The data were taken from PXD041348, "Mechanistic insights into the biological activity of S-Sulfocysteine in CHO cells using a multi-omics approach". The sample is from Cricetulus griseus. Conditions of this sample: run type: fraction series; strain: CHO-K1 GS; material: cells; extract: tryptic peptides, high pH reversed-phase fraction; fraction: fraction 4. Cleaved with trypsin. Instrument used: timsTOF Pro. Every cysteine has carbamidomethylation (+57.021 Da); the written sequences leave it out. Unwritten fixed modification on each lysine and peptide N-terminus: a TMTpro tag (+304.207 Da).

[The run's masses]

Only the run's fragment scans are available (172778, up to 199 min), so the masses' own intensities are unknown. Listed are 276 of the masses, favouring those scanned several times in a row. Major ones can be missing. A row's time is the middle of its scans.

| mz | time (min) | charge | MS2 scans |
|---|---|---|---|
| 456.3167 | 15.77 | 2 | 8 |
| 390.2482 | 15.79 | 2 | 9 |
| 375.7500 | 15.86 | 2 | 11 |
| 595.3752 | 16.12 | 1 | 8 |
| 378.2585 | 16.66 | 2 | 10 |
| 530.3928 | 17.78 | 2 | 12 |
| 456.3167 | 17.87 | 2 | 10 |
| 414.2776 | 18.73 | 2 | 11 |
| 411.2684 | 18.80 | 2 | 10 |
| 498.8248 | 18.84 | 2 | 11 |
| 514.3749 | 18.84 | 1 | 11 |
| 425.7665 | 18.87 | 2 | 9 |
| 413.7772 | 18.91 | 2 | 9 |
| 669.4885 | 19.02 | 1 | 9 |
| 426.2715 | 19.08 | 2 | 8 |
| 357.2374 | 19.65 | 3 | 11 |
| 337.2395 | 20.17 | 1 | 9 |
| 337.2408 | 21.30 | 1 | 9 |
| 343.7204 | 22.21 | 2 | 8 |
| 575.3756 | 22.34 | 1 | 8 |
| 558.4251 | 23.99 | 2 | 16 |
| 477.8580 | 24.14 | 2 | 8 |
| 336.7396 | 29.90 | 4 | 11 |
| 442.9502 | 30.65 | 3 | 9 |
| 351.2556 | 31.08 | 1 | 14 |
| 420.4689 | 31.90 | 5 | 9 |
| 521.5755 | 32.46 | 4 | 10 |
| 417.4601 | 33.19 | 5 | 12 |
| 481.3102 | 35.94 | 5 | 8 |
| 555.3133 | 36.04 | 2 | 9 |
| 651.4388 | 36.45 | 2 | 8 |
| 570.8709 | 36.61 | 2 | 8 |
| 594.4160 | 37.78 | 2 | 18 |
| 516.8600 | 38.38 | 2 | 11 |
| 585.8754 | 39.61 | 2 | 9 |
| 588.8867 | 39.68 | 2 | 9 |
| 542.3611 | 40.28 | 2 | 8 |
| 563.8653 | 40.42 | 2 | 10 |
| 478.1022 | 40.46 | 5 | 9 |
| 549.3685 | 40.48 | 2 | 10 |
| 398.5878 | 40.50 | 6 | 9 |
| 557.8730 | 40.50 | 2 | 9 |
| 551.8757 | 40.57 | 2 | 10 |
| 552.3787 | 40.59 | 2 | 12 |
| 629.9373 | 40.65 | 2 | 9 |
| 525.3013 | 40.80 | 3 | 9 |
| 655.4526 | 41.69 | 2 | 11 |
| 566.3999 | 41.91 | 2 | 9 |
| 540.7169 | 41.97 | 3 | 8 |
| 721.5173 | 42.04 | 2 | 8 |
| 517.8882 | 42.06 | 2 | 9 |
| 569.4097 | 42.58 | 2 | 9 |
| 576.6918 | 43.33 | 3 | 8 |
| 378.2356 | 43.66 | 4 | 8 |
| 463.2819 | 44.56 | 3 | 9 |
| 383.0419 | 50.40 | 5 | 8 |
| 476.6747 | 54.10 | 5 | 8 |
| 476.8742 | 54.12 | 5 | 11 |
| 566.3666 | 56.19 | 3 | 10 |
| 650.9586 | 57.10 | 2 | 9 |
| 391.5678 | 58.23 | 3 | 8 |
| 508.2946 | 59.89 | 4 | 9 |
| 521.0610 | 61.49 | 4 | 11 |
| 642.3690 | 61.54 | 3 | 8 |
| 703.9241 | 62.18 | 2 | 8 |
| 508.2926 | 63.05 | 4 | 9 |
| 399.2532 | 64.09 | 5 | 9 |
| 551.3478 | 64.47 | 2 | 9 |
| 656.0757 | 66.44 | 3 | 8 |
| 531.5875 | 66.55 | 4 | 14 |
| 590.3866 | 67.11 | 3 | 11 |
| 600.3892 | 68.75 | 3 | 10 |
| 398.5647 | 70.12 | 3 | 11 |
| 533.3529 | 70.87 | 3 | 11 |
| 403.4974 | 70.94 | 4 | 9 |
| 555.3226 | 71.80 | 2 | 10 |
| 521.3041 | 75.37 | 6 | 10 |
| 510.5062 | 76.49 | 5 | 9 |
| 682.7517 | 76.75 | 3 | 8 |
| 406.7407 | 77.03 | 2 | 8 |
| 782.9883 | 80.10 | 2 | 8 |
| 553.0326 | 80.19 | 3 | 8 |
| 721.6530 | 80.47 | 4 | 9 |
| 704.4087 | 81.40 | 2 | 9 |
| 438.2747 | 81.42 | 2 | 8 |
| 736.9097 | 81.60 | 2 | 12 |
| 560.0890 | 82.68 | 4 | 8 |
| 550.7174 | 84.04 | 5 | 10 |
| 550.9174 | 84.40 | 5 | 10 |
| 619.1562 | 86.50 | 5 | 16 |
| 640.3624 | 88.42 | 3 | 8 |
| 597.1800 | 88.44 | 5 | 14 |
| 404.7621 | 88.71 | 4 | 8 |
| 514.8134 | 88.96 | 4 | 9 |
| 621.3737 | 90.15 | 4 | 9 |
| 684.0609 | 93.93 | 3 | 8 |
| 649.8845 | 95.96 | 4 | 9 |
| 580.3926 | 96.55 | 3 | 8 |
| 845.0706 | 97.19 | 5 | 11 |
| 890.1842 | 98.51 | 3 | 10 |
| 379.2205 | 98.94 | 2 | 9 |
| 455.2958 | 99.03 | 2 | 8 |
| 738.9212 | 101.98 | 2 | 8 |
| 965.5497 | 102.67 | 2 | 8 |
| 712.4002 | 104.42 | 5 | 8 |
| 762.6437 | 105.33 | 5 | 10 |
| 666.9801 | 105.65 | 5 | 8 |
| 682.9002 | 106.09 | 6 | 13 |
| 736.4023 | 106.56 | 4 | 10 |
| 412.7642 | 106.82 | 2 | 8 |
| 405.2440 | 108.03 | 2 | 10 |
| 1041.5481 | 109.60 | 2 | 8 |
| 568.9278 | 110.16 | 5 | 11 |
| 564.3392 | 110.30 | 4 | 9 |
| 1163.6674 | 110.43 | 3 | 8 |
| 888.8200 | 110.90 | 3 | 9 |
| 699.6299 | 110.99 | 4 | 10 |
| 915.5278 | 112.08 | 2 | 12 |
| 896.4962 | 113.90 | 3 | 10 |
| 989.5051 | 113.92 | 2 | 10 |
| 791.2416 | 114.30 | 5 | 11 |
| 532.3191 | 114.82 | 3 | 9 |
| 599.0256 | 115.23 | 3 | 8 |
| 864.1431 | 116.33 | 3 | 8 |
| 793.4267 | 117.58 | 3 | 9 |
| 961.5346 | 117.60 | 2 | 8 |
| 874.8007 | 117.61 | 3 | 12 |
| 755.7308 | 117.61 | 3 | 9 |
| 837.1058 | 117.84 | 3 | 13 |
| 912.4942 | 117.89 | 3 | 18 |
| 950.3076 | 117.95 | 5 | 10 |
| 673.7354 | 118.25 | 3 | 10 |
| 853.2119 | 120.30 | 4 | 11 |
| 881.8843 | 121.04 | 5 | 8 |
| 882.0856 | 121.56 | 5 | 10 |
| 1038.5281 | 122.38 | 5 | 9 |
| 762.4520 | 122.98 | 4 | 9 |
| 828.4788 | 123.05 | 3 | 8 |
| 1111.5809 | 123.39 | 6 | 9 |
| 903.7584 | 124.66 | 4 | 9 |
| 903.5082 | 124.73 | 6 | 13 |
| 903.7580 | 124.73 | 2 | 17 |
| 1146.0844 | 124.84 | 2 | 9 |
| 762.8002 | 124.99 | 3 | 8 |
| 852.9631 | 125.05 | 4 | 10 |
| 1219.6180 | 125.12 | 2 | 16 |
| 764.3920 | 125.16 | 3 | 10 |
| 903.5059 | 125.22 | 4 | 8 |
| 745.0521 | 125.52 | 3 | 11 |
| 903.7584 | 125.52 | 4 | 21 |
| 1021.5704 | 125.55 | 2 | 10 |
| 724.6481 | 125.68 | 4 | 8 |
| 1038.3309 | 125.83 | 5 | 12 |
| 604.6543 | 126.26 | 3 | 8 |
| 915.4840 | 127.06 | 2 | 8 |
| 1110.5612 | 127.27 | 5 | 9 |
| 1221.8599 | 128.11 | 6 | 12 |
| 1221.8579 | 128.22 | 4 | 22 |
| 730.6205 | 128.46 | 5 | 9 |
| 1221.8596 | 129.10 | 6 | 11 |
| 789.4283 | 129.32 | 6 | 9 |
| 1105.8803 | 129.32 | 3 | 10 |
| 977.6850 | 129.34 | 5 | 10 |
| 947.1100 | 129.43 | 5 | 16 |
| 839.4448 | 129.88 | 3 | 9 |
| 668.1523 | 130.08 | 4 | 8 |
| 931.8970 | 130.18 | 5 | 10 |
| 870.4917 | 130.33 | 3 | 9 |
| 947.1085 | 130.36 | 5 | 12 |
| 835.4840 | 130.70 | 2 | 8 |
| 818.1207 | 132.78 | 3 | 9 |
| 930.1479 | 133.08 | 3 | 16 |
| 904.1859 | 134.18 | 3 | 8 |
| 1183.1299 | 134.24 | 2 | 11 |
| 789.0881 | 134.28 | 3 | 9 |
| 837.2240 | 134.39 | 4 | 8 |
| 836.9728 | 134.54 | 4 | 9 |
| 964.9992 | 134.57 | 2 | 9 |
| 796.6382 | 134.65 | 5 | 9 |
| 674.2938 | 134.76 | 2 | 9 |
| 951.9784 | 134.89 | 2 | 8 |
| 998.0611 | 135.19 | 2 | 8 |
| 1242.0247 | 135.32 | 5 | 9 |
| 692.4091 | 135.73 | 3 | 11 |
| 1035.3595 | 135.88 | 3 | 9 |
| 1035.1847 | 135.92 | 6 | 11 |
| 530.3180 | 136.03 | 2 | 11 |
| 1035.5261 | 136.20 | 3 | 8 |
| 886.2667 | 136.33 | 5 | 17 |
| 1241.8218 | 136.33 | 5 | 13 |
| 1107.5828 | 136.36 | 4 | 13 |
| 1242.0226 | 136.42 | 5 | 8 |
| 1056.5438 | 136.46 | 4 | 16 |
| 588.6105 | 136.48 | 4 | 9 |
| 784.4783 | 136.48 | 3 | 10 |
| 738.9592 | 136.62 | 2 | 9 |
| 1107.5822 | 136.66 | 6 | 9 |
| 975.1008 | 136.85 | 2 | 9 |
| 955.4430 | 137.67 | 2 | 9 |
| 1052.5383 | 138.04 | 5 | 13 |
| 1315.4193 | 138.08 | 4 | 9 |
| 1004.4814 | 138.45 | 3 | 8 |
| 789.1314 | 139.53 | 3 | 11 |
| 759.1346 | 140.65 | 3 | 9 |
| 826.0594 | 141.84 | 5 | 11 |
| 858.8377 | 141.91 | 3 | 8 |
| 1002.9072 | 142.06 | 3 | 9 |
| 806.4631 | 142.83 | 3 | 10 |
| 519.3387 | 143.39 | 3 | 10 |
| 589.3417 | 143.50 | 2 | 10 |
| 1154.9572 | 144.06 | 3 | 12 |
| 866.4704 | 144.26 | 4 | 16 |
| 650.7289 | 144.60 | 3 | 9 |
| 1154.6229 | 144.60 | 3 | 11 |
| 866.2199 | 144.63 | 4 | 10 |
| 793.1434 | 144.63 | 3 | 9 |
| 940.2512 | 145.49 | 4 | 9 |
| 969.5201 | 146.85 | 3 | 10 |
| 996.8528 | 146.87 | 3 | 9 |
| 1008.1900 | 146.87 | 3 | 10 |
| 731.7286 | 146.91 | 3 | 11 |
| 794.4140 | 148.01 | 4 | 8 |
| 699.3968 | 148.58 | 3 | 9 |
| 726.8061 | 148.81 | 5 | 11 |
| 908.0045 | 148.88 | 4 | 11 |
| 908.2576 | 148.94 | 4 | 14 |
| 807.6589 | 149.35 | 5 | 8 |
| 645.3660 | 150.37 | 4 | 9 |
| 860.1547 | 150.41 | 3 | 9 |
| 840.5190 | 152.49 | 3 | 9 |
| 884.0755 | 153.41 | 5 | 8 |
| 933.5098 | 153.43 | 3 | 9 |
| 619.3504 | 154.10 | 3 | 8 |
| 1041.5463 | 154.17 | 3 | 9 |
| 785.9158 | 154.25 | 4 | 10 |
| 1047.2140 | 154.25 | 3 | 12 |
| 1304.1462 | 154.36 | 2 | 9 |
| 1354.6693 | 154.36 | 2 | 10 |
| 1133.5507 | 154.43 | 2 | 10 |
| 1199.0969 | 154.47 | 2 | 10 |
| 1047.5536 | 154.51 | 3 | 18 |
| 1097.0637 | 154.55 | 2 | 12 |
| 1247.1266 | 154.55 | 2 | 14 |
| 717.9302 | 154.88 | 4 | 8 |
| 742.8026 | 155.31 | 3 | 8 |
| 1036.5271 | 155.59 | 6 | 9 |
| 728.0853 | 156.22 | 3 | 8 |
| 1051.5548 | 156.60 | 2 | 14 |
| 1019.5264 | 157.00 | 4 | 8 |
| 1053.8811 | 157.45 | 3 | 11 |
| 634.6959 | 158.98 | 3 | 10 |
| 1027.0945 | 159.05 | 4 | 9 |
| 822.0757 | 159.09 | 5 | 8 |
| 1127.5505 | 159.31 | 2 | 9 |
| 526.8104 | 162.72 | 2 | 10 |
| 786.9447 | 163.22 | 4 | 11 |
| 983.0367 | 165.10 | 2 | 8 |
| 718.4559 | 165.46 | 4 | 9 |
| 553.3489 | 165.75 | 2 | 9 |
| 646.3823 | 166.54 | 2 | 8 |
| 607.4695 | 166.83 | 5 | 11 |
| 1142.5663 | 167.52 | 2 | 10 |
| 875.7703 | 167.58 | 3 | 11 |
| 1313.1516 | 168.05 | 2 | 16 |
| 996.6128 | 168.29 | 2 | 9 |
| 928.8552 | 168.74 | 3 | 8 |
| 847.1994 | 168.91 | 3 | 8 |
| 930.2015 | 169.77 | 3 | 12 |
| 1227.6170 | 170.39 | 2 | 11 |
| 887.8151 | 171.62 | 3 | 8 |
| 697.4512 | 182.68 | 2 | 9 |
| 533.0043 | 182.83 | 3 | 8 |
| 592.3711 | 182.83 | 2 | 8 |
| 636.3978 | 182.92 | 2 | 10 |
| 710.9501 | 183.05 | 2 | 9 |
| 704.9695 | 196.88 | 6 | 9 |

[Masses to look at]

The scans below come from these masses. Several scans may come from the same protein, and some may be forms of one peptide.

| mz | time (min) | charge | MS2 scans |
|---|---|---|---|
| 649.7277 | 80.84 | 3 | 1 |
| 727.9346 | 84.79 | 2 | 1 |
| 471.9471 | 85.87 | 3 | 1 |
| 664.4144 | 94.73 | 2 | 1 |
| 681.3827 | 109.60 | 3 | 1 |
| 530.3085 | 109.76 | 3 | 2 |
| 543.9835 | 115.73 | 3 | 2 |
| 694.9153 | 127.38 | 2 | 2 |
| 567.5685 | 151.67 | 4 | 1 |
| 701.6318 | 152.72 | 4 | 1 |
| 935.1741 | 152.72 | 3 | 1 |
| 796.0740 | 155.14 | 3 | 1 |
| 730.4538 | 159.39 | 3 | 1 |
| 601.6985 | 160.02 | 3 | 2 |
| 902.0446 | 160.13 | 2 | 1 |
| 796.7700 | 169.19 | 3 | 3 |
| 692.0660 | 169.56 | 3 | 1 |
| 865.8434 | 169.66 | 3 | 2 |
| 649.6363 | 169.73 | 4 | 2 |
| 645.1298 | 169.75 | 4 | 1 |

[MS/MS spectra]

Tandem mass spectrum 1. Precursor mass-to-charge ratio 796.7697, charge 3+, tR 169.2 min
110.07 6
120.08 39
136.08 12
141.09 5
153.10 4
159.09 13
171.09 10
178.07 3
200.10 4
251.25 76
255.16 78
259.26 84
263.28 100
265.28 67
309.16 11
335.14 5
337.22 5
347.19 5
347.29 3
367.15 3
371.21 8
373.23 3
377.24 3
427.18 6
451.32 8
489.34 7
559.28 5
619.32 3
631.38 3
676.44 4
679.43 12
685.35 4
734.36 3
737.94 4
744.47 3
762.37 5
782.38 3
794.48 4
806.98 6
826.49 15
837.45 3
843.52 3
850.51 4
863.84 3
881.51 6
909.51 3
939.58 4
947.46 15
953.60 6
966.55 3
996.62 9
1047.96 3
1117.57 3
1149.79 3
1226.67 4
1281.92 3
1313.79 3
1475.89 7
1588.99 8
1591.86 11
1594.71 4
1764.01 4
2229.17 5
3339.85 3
Likeliest peptide: PGCNVDLGGFAGLFDLK (0.90)
From: Trifunctional purine biosynthetic protein adenosine-3 (Gart, G3GT56)
Identified fragments:
m/z 451.32: y1 +K
m/z 679.43: y3 +DL
m/z 826.49: y4 +F
m/z 939.58: y5 +L
m/z 996.62: y6 +G
m/z 619.32: b3 +PGC
m/z 947.46: b6 +NVD
m/z 1117.57: b8 +LG
m/z 120.08: immonium F

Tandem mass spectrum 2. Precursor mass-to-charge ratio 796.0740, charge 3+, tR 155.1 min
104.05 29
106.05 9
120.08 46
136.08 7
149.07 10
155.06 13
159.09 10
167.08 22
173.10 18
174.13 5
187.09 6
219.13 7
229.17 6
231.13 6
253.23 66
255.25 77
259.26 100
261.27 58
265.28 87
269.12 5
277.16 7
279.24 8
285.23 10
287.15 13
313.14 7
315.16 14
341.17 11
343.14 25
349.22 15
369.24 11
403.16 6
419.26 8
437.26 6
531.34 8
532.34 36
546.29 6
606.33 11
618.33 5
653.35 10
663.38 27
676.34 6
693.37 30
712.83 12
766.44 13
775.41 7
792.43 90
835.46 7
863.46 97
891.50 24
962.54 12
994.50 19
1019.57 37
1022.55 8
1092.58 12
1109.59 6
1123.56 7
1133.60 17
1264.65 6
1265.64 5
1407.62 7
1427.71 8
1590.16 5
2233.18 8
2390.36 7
Likeliest peptide: NLMEAMQMNGAVVSNGFLR (0.99)
From: Trifunctional purine biosynthetic protein adenosine-3 (Gart, G3GT56)
Identified fragments:
m/z 606.33: y5
m/z 693.37: y6 +S
m/z 891.50: y8 +VV
m/z 962.54: y9 +A
m/z 1019.57: y10 +G
m/z 1133.60: y11 +N
m/z 1264.65: y12 +M
m/z 419.26: b1 +N
m/z 532.34: b2 +L
m/z 663.38: b3 +M
m/z 792.43: b4 +E
m/z 863.46: b5 +A
m/z 994.50: b6 +M
m/z 676.34: y6-17
m/z 775.41: b4-17
m/z 1407.62: b10-17
m/z 835.46: a5
m/z 104.05: immonium M
m/z 120.08: immonium F

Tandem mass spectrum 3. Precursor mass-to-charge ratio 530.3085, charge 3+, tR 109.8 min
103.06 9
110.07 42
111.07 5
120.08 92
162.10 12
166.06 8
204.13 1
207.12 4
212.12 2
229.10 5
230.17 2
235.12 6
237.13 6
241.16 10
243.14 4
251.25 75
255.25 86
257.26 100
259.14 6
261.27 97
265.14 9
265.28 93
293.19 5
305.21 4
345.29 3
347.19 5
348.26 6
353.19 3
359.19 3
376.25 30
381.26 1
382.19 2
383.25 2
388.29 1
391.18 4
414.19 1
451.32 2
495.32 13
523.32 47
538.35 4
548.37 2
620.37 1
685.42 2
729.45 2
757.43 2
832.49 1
Likeliest peptide: AFPHFFSK (0.99)
From: Cytochrome b-c1 complex subunit 8 (LOC100763175, A0A3L7GN27)
Identified fragments:
m/z 451.32: y1 +K
m/z 538.35: y2 +S
m/z 685.42: y3 +F
m/z 832.49: y4 +F
m/z 376.25: b1 +A
m/z 523.32: b2 +F
m/z 620.37: b3 +P
m/z 757.43: b4 +H
m/z 348.26: a1
m/z 495.32: a2
m/z 382.19: int. FPH
m/z 110.07: immonium H
m/z 120.08: immonium F
m/z 305.21: tag ion

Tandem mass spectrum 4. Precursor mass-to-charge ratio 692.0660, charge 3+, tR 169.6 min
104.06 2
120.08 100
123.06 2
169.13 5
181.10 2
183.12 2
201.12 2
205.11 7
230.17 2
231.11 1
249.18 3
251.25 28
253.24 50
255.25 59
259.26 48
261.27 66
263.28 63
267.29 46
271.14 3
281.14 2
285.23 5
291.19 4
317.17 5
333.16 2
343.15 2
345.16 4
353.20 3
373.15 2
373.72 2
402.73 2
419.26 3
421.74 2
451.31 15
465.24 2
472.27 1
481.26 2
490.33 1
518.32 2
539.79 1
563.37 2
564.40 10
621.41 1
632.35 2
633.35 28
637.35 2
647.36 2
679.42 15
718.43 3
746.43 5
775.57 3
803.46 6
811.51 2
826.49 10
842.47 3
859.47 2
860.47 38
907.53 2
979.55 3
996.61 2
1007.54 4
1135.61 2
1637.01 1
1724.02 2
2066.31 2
Against scan 1, the neutral mass is about 314.11 Da lighter. The peaks in common include scan 1's y1, y3, y4 and y6. Shifted by that mass: that scan's b6 to 633.35 (b3 here), b8 to 803.46 (b5 here).
Likeliest peptide: NVDLGGFAGLFDLK (0.99)
From: Trifunctional purine biosynthetic protein adenosine-3 (Gart, G3GT56)
Identified fragments:
m/z 451.31: y1 +K
m/z 564.40: y2 +L
m/z 679.42: y3 +D
m/z 826.49: y4 +F
m/z 996.61: y6 +GL
m/z 419.26: b1 +N
m/z 518.32: b2 +V
m/z 633.35: b3 +D
m/z 746.43: b4 +L
m/z 803.46: b5 +G
m/z 860.47: b6 +G
m/z 1007.54: b7 +F
m/z 1135.61: b9 +AG
m/z 842.47: b6-18
m/z 490.33: a2
m/z 718.43: a4
m/z 979.55: a7
m/z 333.16: int. GGFA
m/z 120.08: immonium F

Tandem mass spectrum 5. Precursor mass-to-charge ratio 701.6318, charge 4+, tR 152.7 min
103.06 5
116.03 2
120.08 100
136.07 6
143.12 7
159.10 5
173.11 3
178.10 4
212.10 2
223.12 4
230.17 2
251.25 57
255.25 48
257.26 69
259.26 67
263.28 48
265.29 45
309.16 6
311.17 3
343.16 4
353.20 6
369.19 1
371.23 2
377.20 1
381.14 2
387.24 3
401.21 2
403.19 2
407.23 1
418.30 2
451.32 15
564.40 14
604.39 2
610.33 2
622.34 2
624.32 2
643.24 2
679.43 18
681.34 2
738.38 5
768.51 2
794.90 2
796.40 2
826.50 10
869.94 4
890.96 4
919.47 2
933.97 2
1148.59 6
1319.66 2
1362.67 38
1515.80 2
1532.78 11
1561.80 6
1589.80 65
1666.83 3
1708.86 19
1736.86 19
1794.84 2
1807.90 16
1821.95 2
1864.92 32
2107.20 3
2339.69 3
Relative to scan 1, this peptide measures about 415.21 Da heavier. Recurring here: that scan's y1, y3 and y4. Shifted by that mass: that scan's b6 to 1362.67 (b10 here), b8 to 1532.78 (b12 here).
Likeliest peptide: ATSRPGCNVDLGGFAGLFDLK (0.99)
From: Trifunctional purine biosynthetic protein adenosine-3 (Gart, G3GT56)
Identified fragments:
m/z 451.32: y1 +K
m/z 564.40: y2 +L
m/z 679.43: y3 +D
m/z 826.50: y4 +F
m/z 1148.59: b8
m/z 624.32: b9^2 +V
m/z 1362.67: b10 +D
m/z 738.38: b11^2 +L
m/z 1532.78: b12 +G
m/z 1589.80: b13 +G
m/z 1736.86: b14 +F
m/z 1807.90: b15 +A
m/z 1864.92: b16 +G
m/z 1561.80: a13
m/z 1708.86: a14
m/z 643.24: int. PGCNVD
m/z 120.08: immonium F

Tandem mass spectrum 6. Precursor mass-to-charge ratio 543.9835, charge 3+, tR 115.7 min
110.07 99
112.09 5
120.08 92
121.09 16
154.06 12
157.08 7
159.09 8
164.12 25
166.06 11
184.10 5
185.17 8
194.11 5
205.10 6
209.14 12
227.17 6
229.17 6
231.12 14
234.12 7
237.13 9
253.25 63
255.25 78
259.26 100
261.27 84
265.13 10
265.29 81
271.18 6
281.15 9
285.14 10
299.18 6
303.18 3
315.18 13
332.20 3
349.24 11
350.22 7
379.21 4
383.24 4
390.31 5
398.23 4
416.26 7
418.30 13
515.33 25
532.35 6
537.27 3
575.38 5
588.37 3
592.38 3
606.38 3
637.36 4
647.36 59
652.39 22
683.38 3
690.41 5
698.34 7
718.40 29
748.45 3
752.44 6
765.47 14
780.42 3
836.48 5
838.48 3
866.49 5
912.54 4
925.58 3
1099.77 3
Likeliest peptide: INDAFLHVIQR (0.99)
From: Crystallin zeta like 2 (LOC100752419, A0A8C2QFB0)
Identified fragments:
m/z 303.18: y2 +QR
m/z 416.26: y3 +I
m/z 515.33: y4 +V
m/z 652.39: y5 +H
m/z 765.47: y6 +L
m/z 383.24: y6^2
m/z 912.54: y7 +F
m/z 418.30: b1 +I
m/z 647.36: b3 +ND
m/z 718.40: b4 +A
m/z 748.45: y6-17
m/z 390.31: a1
m/z 690.41: a4
m/z 350.22: int. LHV
m/z 110.07: immonium H
m/z 120.08: immonium F
m/z 121.09: immonium F M+1

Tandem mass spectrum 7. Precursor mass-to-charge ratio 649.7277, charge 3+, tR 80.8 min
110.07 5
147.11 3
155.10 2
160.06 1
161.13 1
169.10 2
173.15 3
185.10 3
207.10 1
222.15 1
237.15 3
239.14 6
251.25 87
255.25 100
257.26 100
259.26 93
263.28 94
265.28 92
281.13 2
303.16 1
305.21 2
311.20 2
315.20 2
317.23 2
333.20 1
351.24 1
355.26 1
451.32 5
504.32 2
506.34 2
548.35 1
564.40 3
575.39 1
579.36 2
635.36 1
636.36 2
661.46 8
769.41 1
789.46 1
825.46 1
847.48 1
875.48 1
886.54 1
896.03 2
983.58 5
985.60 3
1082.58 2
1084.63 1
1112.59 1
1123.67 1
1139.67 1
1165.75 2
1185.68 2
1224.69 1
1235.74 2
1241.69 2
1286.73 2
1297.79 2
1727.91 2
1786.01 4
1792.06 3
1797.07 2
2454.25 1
Likeliest peptide: KMDTTTPLK (0.90)
From: Negative elongation factor A isoform X2 (Nelfa, A0A3L7INL4)
Identified fragments:
m/z 451.32: y1 +K
m/z 564.40: y2 +L
m/z 661.46: y3 +P
m/z 983.58: b3 +KMD
m/z 1084.63: b4 +T
m/z 1185.68: b5 +T
m/z 1286.73: b6 +T
m/z 635.36: b6-17^2
m/z 305.21: tag ion

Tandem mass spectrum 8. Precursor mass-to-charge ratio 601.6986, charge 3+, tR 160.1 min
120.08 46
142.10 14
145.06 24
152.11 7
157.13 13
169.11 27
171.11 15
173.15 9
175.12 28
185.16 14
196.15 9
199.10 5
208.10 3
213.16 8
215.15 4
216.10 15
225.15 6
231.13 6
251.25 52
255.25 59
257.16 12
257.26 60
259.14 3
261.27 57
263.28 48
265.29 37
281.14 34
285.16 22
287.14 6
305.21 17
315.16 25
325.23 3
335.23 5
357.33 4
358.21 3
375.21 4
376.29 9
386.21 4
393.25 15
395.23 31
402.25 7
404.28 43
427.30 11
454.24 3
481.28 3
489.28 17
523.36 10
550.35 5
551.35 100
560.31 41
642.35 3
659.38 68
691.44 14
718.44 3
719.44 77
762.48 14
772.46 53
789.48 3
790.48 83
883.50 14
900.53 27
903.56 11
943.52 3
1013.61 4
Likeliest peptide: VFPAALQLVASGAVR (0.99)
From: Trifunctional purine biosynthetic protein adenosine-3 (Gart, G3GT56)
Identified fragments:
m/z 489.28: y5
m/z 560.31: y6 +A
m/z 659.38: y7 +V
m/z 772.46: y8 +L
m/z 900.53: y9 +Q
m/z 1013.61: y10 +L
m/z 404.28: b1 +V
m/z 551.35: b2 +F
m/z 719.44: b4 +PA
m/z 790.48: b5 +A
m/z 903.56: b6 +L
m/z 257.16: y2-17
m/z 642.35: y7-17
m/z 883.50: y9-17
m/z 376.29: a1
m/z 523.36: a2
m/z 691.44: a4
m/z 762.48: a5
m/z 213.16: int. LV
m/z 287.14: int. ASGA
m/z 120.08: immonium F
m/z 305.21: tag ion

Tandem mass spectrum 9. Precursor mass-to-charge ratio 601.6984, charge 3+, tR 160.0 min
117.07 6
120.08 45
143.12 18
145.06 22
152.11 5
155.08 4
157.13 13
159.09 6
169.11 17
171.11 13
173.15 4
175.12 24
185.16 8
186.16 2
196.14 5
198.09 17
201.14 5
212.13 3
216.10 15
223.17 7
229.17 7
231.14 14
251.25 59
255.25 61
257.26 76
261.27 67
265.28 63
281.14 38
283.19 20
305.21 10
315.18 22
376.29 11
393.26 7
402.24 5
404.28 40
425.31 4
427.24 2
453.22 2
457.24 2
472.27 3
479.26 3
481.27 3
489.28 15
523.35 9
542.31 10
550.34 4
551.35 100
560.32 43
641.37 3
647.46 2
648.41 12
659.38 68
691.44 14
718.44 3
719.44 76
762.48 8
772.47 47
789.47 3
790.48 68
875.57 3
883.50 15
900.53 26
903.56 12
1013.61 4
The same precursor as scan 8 and at about the same time. Shared peaks include that scan's b5, b6, y5, y6, y7, y8, y9 and y10.
Likeliest peptide: VFPAALQLVASGAVR (0.99)
From: Trifunctional purine biosynthetic protein adenosine-3 (Gart, G3GT56)
Identified fragments:
m/z 402.24: y4
m/z 489.28: y5 +S
m/z 560.32: y6 +A
m/z 659.38: y7 +V
m/z 772.47: y8 +L
m/z 900.53: y9 +Q
m/z 1013.61: y10 +L
m/z 404.28: b1 +V
m/z 551.35: b2 +F
m/z 648.41: b3 +P
m/z 719.44: b4 +A
m/z 790.48: b5 +A
m/z 903.56: b6 +L
m/z 641.37: y7-18
m/z 883.50: y9-17
m/z 376.29: a1
m/z 523.35: a2
m/z 691.44: a4
m/z 762.48: a5
m/z 875.57: a6
m/z 145.06: int. SG
m/z 216.10: int. ASG
m/z 120.08: immonium F
m/z 305.21: tag ion

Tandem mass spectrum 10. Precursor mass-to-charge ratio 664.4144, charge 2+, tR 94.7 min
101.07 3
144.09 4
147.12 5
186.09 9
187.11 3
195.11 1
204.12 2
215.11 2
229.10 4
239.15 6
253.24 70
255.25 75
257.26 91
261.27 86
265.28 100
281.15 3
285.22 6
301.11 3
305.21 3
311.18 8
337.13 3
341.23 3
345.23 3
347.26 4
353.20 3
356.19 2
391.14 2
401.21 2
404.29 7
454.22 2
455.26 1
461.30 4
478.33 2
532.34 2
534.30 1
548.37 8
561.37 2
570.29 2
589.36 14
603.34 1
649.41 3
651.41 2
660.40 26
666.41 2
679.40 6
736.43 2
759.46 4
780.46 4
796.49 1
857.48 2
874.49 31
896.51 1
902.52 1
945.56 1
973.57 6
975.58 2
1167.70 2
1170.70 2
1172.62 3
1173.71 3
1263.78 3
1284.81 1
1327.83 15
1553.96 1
Likeliest peptide: no confident match

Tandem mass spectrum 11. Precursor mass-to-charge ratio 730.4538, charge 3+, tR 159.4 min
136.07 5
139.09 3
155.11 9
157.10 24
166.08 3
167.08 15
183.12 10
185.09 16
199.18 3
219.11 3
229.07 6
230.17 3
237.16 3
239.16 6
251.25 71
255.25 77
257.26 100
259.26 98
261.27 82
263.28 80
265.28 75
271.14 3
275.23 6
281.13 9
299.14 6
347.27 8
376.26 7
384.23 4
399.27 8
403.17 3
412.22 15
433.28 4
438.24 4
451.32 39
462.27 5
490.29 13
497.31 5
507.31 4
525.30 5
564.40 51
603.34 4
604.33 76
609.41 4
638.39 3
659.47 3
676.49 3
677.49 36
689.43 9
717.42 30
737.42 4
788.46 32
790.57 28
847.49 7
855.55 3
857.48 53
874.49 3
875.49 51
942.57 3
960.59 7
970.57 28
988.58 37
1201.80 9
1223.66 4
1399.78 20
Likeliest peptide: AGGNIASLPSNLLLLK (0.99)
From: Crystallin zeta like 2 (LOC100752419, A0A8C2QFB0)
Identified fragments:
m/z 451.32: y1 +K
m/z 564.40: y2 +L
m/z 677.49: y3 +L
m/z 790.57: y4 +L
m/z 1201.80: y8
m/z 376.26: b1 +A
m/z 490.29: b3 +GG
m/z 604.33: b4 +N
m/z 717.42: b5 +I
m/z 788.46: b6 +A
m/z 875.49: b7 +S
m/z 988.58: b8 +L
m/z 1399.78: b12
m/z 659.47: y3-18
m/z 857.48: b7-18
m/z 970.57: b8-18
m/z 689.43: a5
m/z 847.49: a7
m/z 299.14: int. PSN
m/z 412.22: int. LPSN
m/z 525.30: int. PSNLL
m/z 638.39: int. PSNLLL

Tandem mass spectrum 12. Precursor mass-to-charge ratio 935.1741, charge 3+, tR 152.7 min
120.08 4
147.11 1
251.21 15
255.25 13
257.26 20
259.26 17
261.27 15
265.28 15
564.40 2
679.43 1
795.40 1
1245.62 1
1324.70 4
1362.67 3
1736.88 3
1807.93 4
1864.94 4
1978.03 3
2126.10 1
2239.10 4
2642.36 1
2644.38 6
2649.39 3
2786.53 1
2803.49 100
Same neutral mass as scan 5, in a different charge state and at about the same time. The peaks in common include scan 5's b10, b14, b15, b16, y2 and y3.
Likeliest peptide: ATSRPGCNVDLGGFAGLFDLK (0.90)
From: Trifunctional purine biosynthetic protein adenosine-3 (Gart, G3GT56)
Identified fragments:
m/z 564.40: y2 +LK
m/z 679.43: y3 +D
m/z 1362.67: b10
m/z 795.40: b13^2 +LGG
m/z 1736.88: b14 +F
m/z 1807.93: b15 +A
m/z 1864.94: b16 +G
m/z 1978.03: b17 +L
m/z 120.08: immonium F

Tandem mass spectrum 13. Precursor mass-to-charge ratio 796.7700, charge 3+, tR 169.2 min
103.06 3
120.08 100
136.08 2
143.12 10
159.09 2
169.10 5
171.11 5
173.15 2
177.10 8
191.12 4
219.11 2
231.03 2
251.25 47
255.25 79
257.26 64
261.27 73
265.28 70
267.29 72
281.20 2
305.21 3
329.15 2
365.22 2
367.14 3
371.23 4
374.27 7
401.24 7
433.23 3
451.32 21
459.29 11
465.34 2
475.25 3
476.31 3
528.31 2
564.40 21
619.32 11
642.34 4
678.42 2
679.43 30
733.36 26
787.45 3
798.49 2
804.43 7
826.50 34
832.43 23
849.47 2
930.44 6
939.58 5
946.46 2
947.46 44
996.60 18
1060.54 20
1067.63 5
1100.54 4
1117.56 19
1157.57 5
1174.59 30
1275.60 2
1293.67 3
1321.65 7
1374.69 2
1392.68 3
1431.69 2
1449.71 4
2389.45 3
The same precursor as scan 1 and at about the same time. Shared peaks include scan 1's b3, b6, b8, y1, y3, y4, y5 and y6.
Likeliest peptide: PGCNVDLGGFAGLFDLK (0.99)
From: Trifunctional purine biosynthetic protein adenosine-3 (Gart, G3GT56)
Identified fragments:
m/z 451.32: y1 +K
m/z 564.40: y2 +L
m/z 679.43: y3 +D
m/z 826.50: y4 +F
m/z 939.58: y5 +L
m/z 996.60: y6 +G
m/z 1067.63: y7 +A
m/z 459.29: b2 +PG
m/z 619.32: b3 +C
m/z 733.36: b4 +N
m/z 832.43: b5 +V
m/z 947.46: b6 +D
m/z 1060.54: b7 +L
m/z 1117.56: b8 +G
m/z 1174.59: b9 +G
m/z 1321.65: b10 +F
m/z 1392.68: b11 +A
m/z 1449.71: b12 +G
m/z 930.44: b6-17
m/z 1100.54: b8-17
m/z 1157.57: b9-17
m/z 1374.69: b11-18
m/z 1431.69: b12-18
m/z 374.27: a1
m/z 804.43: a5
m/z 143.12: int. LG-28
m/z 171.11: int. LG
m/z 191.12: int. FA-28
m/z 219.11: int. FA
m/z 120.08: immonium F
m/z 305.21: tag ion

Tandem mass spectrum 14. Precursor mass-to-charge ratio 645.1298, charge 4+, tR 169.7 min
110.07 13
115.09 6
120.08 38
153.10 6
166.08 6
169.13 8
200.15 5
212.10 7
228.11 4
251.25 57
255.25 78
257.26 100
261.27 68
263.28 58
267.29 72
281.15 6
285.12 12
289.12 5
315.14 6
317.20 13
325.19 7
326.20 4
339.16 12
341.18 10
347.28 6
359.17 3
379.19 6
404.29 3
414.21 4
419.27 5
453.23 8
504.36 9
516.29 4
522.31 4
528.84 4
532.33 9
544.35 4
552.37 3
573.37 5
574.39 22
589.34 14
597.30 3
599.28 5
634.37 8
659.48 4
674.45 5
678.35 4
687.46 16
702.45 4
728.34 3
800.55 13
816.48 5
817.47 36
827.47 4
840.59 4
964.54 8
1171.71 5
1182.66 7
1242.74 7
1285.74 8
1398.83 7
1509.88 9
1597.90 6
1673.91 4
Likeliest peptide: VAVLISGT[-18.0106]GSNLQALIDSTK (0.15); VAVLISGTGS[-18.0106]NLQALIDSTK (0.10); VAVLIS[-18.0106]GTGSNLQALIDSTK (0.10)
The peaks do not settle the modification site.
From: Trifunctional purine biosynthetic protein adenosine-3 (Gart, G3GT56), if the peptide is right
Identified fragments under the best match:
m/z 552.37: y2 +TK
m/z 404.29: b1 +V
m/z 574.39: b3 +AV
m/z 687.46: b4 +L
m/z 800.55: b5 +I
m/z 1171.71: b10
m/z 1285.74: b11 +N
m/z 1398.83: b12 +L
m/z 1597.90: b14 +QA
m/z 1673.91: y14-17
m/z 1509.88: b13-17
m/z 659.48: a4

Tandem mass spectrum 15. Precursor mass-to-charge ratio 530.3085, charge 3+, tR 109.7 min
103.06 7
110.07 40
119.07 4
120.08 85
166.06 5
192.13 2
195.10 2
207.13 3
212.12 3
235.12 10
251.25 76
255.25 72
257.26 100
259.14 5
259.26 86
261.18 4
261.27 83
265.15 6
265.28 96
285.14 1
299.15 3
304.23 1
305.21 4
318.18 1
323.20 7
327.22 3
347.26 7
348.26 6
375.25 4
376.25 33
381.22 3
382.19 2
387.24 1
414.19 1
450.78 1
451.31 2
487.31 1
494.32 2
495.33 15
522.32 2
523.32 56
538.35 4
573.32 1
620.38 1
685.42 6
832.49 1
The same precursor as scan 3 and at about the same time. Recurring here: scan 3's b1, b2, b3, y1, y2, y3 and y4.
Likeliest peptide: AFPHFFSK (0.99)
From: Cytochrome b-c1 complex subunit 8 (LOC100763175, A0A3L7GN27)
Identified fragments:
m/z 451.31: y1 +K
m/z 538.35: y2 +S
m/z 685.42: y3 +F
m/z 832.49: y4 +F
m/z 376.25: b1 +A
m/z 523.32: b2 +F
m/z 620.38: b3 +P
m/z 348.26: a1
m/z 495.33: a2
m/z 382.19: int. FPH
m/z 110.07: immonium H
m/z 120.08: immonium F
m/z 305.21: tag ion

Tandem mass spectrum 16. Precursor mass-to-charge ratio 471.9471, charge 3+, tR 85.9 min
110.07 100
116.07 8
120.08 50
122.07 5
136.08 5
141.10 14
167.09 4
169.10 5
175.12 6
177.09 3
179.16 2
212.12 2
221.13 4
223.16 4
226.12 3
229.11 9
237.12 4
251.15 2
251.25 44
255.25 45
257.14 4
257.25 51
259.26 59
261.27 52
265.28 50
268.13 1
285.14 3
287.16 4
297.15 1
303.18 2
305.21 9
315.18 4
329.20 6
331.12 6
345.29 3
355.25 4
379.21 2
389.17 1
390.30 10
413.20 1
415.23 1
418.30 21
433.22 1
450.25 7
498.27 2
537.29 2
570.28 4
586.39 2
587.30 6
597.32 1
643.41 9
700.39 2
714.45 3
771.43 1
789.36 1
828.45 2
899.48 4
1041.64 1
Likeliest peptide: LPAGAIHFQR (0.99)
From: Endoplasmic reticulum lectin (Os9, A0A9J7H8W3)
Identified fragments:
m/z 175.12: y1 +R
m/z 303.18: y2 +Q
m/z 450.25: y3 +F
m/z 587.30: y4 +H
m/z 700.39: y5 +I
m/z 771.43: y6 +A
m/z 828.45: y7 +G
m/z 899.48: y8 +A
m/z 418.30: b1 +L
m/z 586.39: b3 +PA
m/z 643.41: b4 +G
m/z 714.45: b5 +A
m/z 433.22: y3-17
m/z 570.28: y4-17
m/z 390.30: a1
m/z 226.12: int. PAG
m/z 297.15: int. PAGA
m/z 379.21: int. GAIH
m/z 110.07: immonium H
m/z 120.08: immonium F
m/z 305.21: tag ion

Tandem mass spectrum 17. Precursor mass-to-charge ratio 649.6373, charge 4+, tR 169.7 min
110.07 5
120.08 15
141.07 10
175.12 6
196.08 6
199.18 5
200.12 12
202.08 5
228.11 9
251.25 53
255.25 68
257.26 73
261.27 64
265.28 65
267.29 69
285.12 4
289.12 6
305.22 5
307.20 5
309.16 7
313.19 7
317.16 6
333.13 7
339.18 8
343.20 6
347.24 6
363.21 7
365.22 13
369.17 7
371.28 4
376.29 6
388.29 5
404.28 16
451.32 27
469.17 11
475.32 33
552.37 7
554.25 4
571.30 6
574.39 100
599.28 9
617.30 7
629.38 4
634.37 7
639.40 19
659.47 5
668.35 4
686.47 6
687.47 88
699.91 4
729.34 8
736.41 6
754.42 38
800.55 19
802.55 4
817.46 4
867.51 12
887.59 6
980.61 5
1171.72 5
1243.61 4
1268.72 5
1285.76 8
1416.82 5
Likeliest peptide: VAVLISGTGSNLQALIDSTK (0.99)
From: Trifunctional purine biosynthetic protein adenosine-3 (Gart, G3GT56)
Identified fragments:
m/z 451.32: y1 +K
m/z 552.37: y2 +T
m/z 639.40: y3 +S
m/z 754.42: y4 +D
m/z 867.51: y5 +I
m/z 404.28: b1 +V
m/z 475.32: b2 +A
m/z 574.39: b3 +V
m/z 687.47: b4 +L
m/z 800.55: b5 +I
m/z 887.59: b6 +S
m/z 736.41: y4-18
m/z 817.46: y13-18^2
m/z 376.29: a1
m/z 659.47: a4
m/z 313.19: int. LQA

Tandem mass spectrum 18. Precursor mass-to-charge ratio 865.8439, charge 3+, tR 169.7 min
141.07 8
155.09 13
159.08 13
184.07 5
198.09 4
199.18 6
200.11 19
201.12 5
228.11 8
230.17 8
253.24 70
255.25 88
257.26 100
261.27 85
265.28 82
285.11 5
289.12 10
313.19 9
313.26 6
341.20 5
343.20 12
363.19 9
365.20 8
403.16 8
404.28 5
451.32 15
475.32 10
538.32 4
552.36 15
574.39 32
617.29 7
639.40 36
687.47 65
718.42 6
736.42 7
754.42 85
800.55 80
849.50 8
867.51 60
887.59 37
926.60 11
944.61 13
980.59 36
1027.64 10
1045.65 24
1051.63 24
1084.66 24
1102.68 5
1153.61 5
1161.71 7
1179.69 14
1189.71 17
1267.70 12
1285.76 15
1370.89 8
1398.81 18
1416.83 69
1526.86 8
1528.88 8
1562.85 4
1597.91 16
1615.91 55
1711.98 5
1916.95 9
The same neutral mass as scan 17, at another charge and at about the same time. Recurring here: that scan's b4, b5, b6, y1, y2, y3, y4 and y5.
Likeliest peptide: VAVLISGTGSNLQALIDSTK (0.99)
From: Trifunctional purine biosynthetic protein adenosine-3 (Gart, G3GT56)
Identified fragments:
m/z 451.32: y1 +K
m/z 552.36: y2 +T
m/z 639.40: y3 +S
m/z 754.42: y4 +D
m/z 867.51: y5 +I
m/z 980.59: y6 +L
m/z 1051.63: y7 +A
m/z 1179.69: y8 +Q
m/z 404.28: b1 +V
m/z 475.32: b2 +A
m/z 574.39: b3 +V
m/z 687.47: b4 +L
m/z 800.55: b5 +I
m/z 887.59: b6 +S
m/z 944.61: b7 +G
m/z 1045.65: b8 +T
m/z 1102.68: b9 +G
m/z 1189.71: b10 +S
m/z 1416.83: b12 +NL
m/z 1615.91: b14 +QA
m/z 736.42: y4-18
m/z 849.50: y5-18
m/z 926.60: b7-18
m/z 1027.64: b8-18
m/z 1084.66: b9-18
m/z 1398.81: b12-18
m/z 1526.86: b13-18
m/z 1597.91: b14-18
m/z 1711.98: b15-17
m/z 1161.71: a10
m/z 141.07: int. GT-18
m/z 159.08: int. GT
m/z 313.19: int. LQA

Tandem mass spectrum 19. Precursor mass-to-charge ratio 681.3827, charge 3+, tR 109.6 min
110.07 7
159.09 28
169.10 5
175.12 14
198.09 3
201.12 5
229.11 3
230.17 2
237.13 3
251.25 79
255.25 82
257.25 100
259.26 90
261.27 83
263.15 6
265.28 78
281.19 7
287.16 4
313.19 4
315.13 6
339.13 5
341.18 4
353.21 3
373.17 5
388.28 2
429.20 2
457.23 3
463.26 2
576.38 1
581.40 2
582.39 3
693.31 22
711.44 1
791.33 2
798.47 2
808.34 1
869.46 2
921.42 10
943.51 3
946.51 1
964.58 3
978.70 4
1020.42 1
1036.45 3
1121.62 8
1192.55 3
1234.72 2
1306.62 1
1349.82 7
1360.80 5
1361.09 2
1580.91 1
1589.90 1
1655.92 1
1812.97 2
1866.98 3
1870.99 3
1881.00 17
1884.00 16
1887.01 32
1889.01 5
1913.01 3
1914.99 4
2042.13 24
Likeliest peptide: KLGVDLDACTWR (0.90)
From: Trifunctional purine biosynthetic protein adenosine-3 (Gart, G3GT56)
Identified fragments:
m/z 175.12: y1 +R
m/z 693.31: y5
m/z 808.34: y6 +D
m/z 921.42: y7 +L
m/z 1036.45: y8 +D
m/z 1192.55: y10 +GV
m/z 1349.82: b7
m/z 1580.91: b9 +AC
m/z 791.33: y6-17
m/z 2042.13: precursor
m/z 159.09: immonium W

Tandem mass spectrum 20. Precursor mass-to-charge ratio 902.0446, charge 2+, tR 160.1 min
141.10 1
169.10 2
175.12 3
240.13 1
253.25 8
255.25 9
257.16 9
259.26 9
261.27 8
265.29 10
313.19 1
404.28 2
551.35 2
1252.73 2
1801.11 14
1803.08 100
Likeliest peptide: VFPAALQLVASGAVR (0.60)
From: Trifunctional purine biosynthetic protein adenosine-3 (Gart, G3GT56), if the peptide is right
Identified fragments:
m/z 175.12: y1 +R
m/z 1252.73: y13
m/z 404.28: b1 +V
m/z 551.35: b2 +F
m/z 257.16: y2-17
m/z 1803.08: precursor

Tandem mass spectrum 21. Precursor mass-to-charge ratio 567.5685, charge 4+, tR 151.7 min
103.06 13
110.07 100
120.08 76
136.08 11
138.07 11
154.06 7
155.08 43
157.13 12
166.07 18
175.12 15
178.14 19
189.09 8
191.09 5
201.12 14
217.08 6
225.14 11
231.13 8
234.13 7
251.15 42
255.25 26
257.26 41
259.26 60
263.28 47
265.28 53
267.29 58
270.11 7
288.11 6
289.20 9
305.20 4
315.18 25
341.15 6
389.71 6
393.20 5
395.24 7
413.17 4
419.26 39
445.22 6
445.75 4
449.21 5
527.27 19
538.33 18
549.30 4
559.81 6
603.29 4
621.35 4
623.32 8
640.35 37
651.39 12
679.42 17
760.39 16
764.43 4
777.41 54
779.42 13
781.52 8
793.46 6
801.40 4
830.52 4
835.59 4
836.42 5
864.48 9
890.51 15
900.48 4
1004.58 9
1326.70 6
Likeliest peptide: NFLNAIATDIIHLHSQR (0.99)
From: ATP-binding cassette sub-family F member 3 (Abcf3, A0A8C2LA92)
Identified fragments:
m/z 175.12: y1 +R
m/z 527.27: y4 +HSQ
m/z 640.35: y5 +L
m/z 777.41: y6 +H
m/z 890.51: y7 +I
m/z 445.75: y7^2
m/z 559.81: y9^2 +DI
m/z 419.26: b1 +N
m/z 679.42: b3 +FL
m/z 793.46: b4 +N
m/z 864.48: b5 +A
m/z 623.32: y5-17
m/z 760.39: y6-17
m/z 549.30: b2-17
m/z 538.33: a2
m/z 110.07: immonium H
m/z 120.08: immonium F

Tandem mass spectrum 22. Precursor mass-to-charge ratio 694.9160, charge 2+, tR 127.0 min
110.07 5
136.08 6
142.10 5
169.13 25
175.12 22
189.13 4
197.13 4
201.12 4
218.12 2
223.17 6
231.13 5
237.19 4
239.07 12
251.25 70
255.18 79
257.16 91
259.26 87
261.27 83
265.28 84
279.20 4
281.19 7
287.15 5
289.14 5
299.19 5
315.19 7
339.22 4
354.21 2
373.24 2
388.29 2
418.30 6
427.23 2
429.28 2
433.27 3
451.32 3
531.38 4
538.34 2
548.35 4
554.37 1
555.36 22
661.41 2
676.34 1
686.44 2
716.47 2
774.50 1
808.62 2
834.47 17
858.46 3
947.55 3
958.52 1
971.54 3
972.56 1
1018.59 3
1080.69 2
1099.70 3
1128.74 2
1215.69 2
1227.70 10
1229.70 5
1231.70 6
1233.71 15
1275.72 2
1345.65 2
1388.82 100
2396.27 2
Likeliest peptide: LLMGDLAPVR (0.99)
From: ATP-binding cassette sub-family F member 3 (Abcf3, A0A8C2LA92)
Identified fragments:
m/z 175.12: y1 +R
m/z 555.36: y5
m/z 858.46: y8 +MGD
m/z 971.54: y9 +L
m/z 418.30: b1 +L
m/z 531.38: b2 +L
m/z 834.47: b5 +MGD
m/z 947.55: b6 +L
m/z 1018.59: b7 +A
m/z 257.16: y2-17
m/z 354.21: y3-17
m/z 538.34: y5-17
m/z 1388.82: precursor

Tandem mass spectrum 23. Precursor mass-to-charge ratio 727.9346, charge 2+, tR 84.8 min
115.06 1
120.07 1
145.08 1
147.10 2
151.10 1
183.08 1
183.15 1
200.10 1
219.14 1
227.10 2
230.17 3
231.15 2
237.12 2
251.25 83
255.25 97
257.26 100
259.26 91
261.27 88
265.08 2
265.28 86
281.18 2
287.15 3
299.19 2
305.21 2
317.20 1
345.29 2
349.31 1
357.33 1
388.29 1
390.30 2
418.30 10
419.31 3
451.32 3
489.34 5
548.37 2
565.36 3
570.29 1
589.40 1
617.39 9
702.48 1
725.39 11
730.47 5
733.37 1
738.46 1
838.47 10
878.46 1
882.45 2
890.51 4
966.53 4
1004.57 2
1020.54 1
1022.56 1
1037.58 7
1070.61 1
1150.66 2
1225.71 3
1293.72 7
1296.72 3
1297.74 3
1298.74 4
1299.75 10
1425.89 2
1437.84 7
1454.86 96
Likeliest peptide: IAQLCNK (0.90)
From: Trifunctional purine biosynthetic protein adenosine-3 (Gart, G3GT56)
Identified fragments:
m/z 451.32: y1 +K
m/z 565.36: y2 +N
m/z 725.39: y3 +C
m/z 838.47: y4 +L
m/z 966.53: y5 +Q
m/z 1037.58: y6 +A
m/z 418.30: b1 +I
m/z 489.34: b2 +A
m/z 617.39: b3 +Q
m/z 730.47: b4 +L
m/z 890.51: b5 +C
m/z 1020.54: y6-17
m/z 390.30: a1
m/z 589.40: a3
m/z 702.48: a4
m/z 1454.86: precursor
m/z 305.21: tag ion

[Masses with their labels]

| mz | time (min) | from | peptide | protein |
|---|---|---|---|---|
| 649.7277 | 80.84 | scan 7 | KMDTTTPLK | Nelfa |
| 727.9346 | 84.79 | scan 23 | IAQLCNK | Gart |
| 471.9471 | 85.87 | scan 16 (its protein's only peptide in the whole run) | LPAGAIHFQR | Os9 (rests on one peptide) |
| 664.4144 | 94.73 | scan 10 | unknown | - |
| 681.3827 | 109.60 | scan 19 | KLGVDLDACTWR | Gart |
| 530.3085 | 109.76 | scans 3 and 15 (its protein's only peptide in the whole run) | AFPHFFSK | Cytochrome b-c1 complex subunit 8 (A0A3L7GN27) (rests on one peptide) |
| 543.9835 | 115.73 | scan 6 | INDAFLHVIQR | Crystallin zeta like 2 (A0A8C2QFB0) |
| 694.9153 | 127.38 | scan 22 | LLMGDLAPVR | Abcf3 |
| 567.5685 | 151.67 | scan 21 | NFLNAIATDIIHLHSQR | Abcf3 |
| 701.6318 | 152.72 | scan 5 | ATSRPGCNVDLGGFAGLFDLK | Gart |
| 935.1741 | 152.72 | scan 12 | ATSRPGCNVDLGGFAGLFDLK | Gart |
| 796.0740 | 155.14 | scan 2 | NLMEAMQMNGAVVSNGFLR | Gart |
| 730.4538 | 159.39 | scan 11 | AGGNIASLPSNLLLLK | Crystallin zeta like 2 (A0A8C2QFB0) |
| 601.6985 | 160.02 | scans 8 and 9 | VFPAALQLVASGAVR | Gart |
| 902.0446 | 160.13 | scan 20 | VFPAALQLVASGAVR (uncertain) | Gart, if the peptide is right |
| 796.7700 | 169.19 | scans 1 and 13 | PGCNVDLGGFAGLFDLK | Gart |
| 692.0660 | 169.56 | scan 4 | NVDLGGFAGLFDLK | Gart |
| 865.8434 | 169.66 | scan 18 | VAVLISGTGSNLQALIDSTK | Gart |
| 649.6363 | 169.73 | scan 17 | VAVLISGTGSNLQALIDSTK | Gart |
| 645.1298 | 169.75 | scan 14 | VAVLISGT[-18.0106]GSNLQALIDSTK (only a guess) | Gart, if the peptide is right |

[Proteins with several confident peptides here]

- Scans 1, 2, 4, 5, 8, 9, 12, 13, 17, 18, 19 and 23: 8 peptides of Trifunctional purine biosynthetic protein adenosine-3 (Gart, G3GT56). These scans cover residues 460-480, 502-508, 697-708, 780-798, 810-829 and 983-997 of its 1010 residues. Scans 14 and 20 may belong here too.
- Scans 6 and 11: 2 peptides of Crystallin zeta like 2 (LOC100752419, A0A8C2QFB0). These scans cover residues 266-281 and 330-340 of its 351 residues.
- Scans 21 and 22: 2 peptides of ATP-binding cassette sub-family F member 3 (Abcf3, A0A8C2LA92). These scans cover residues 385-401 and 537-546 of its 709 residues.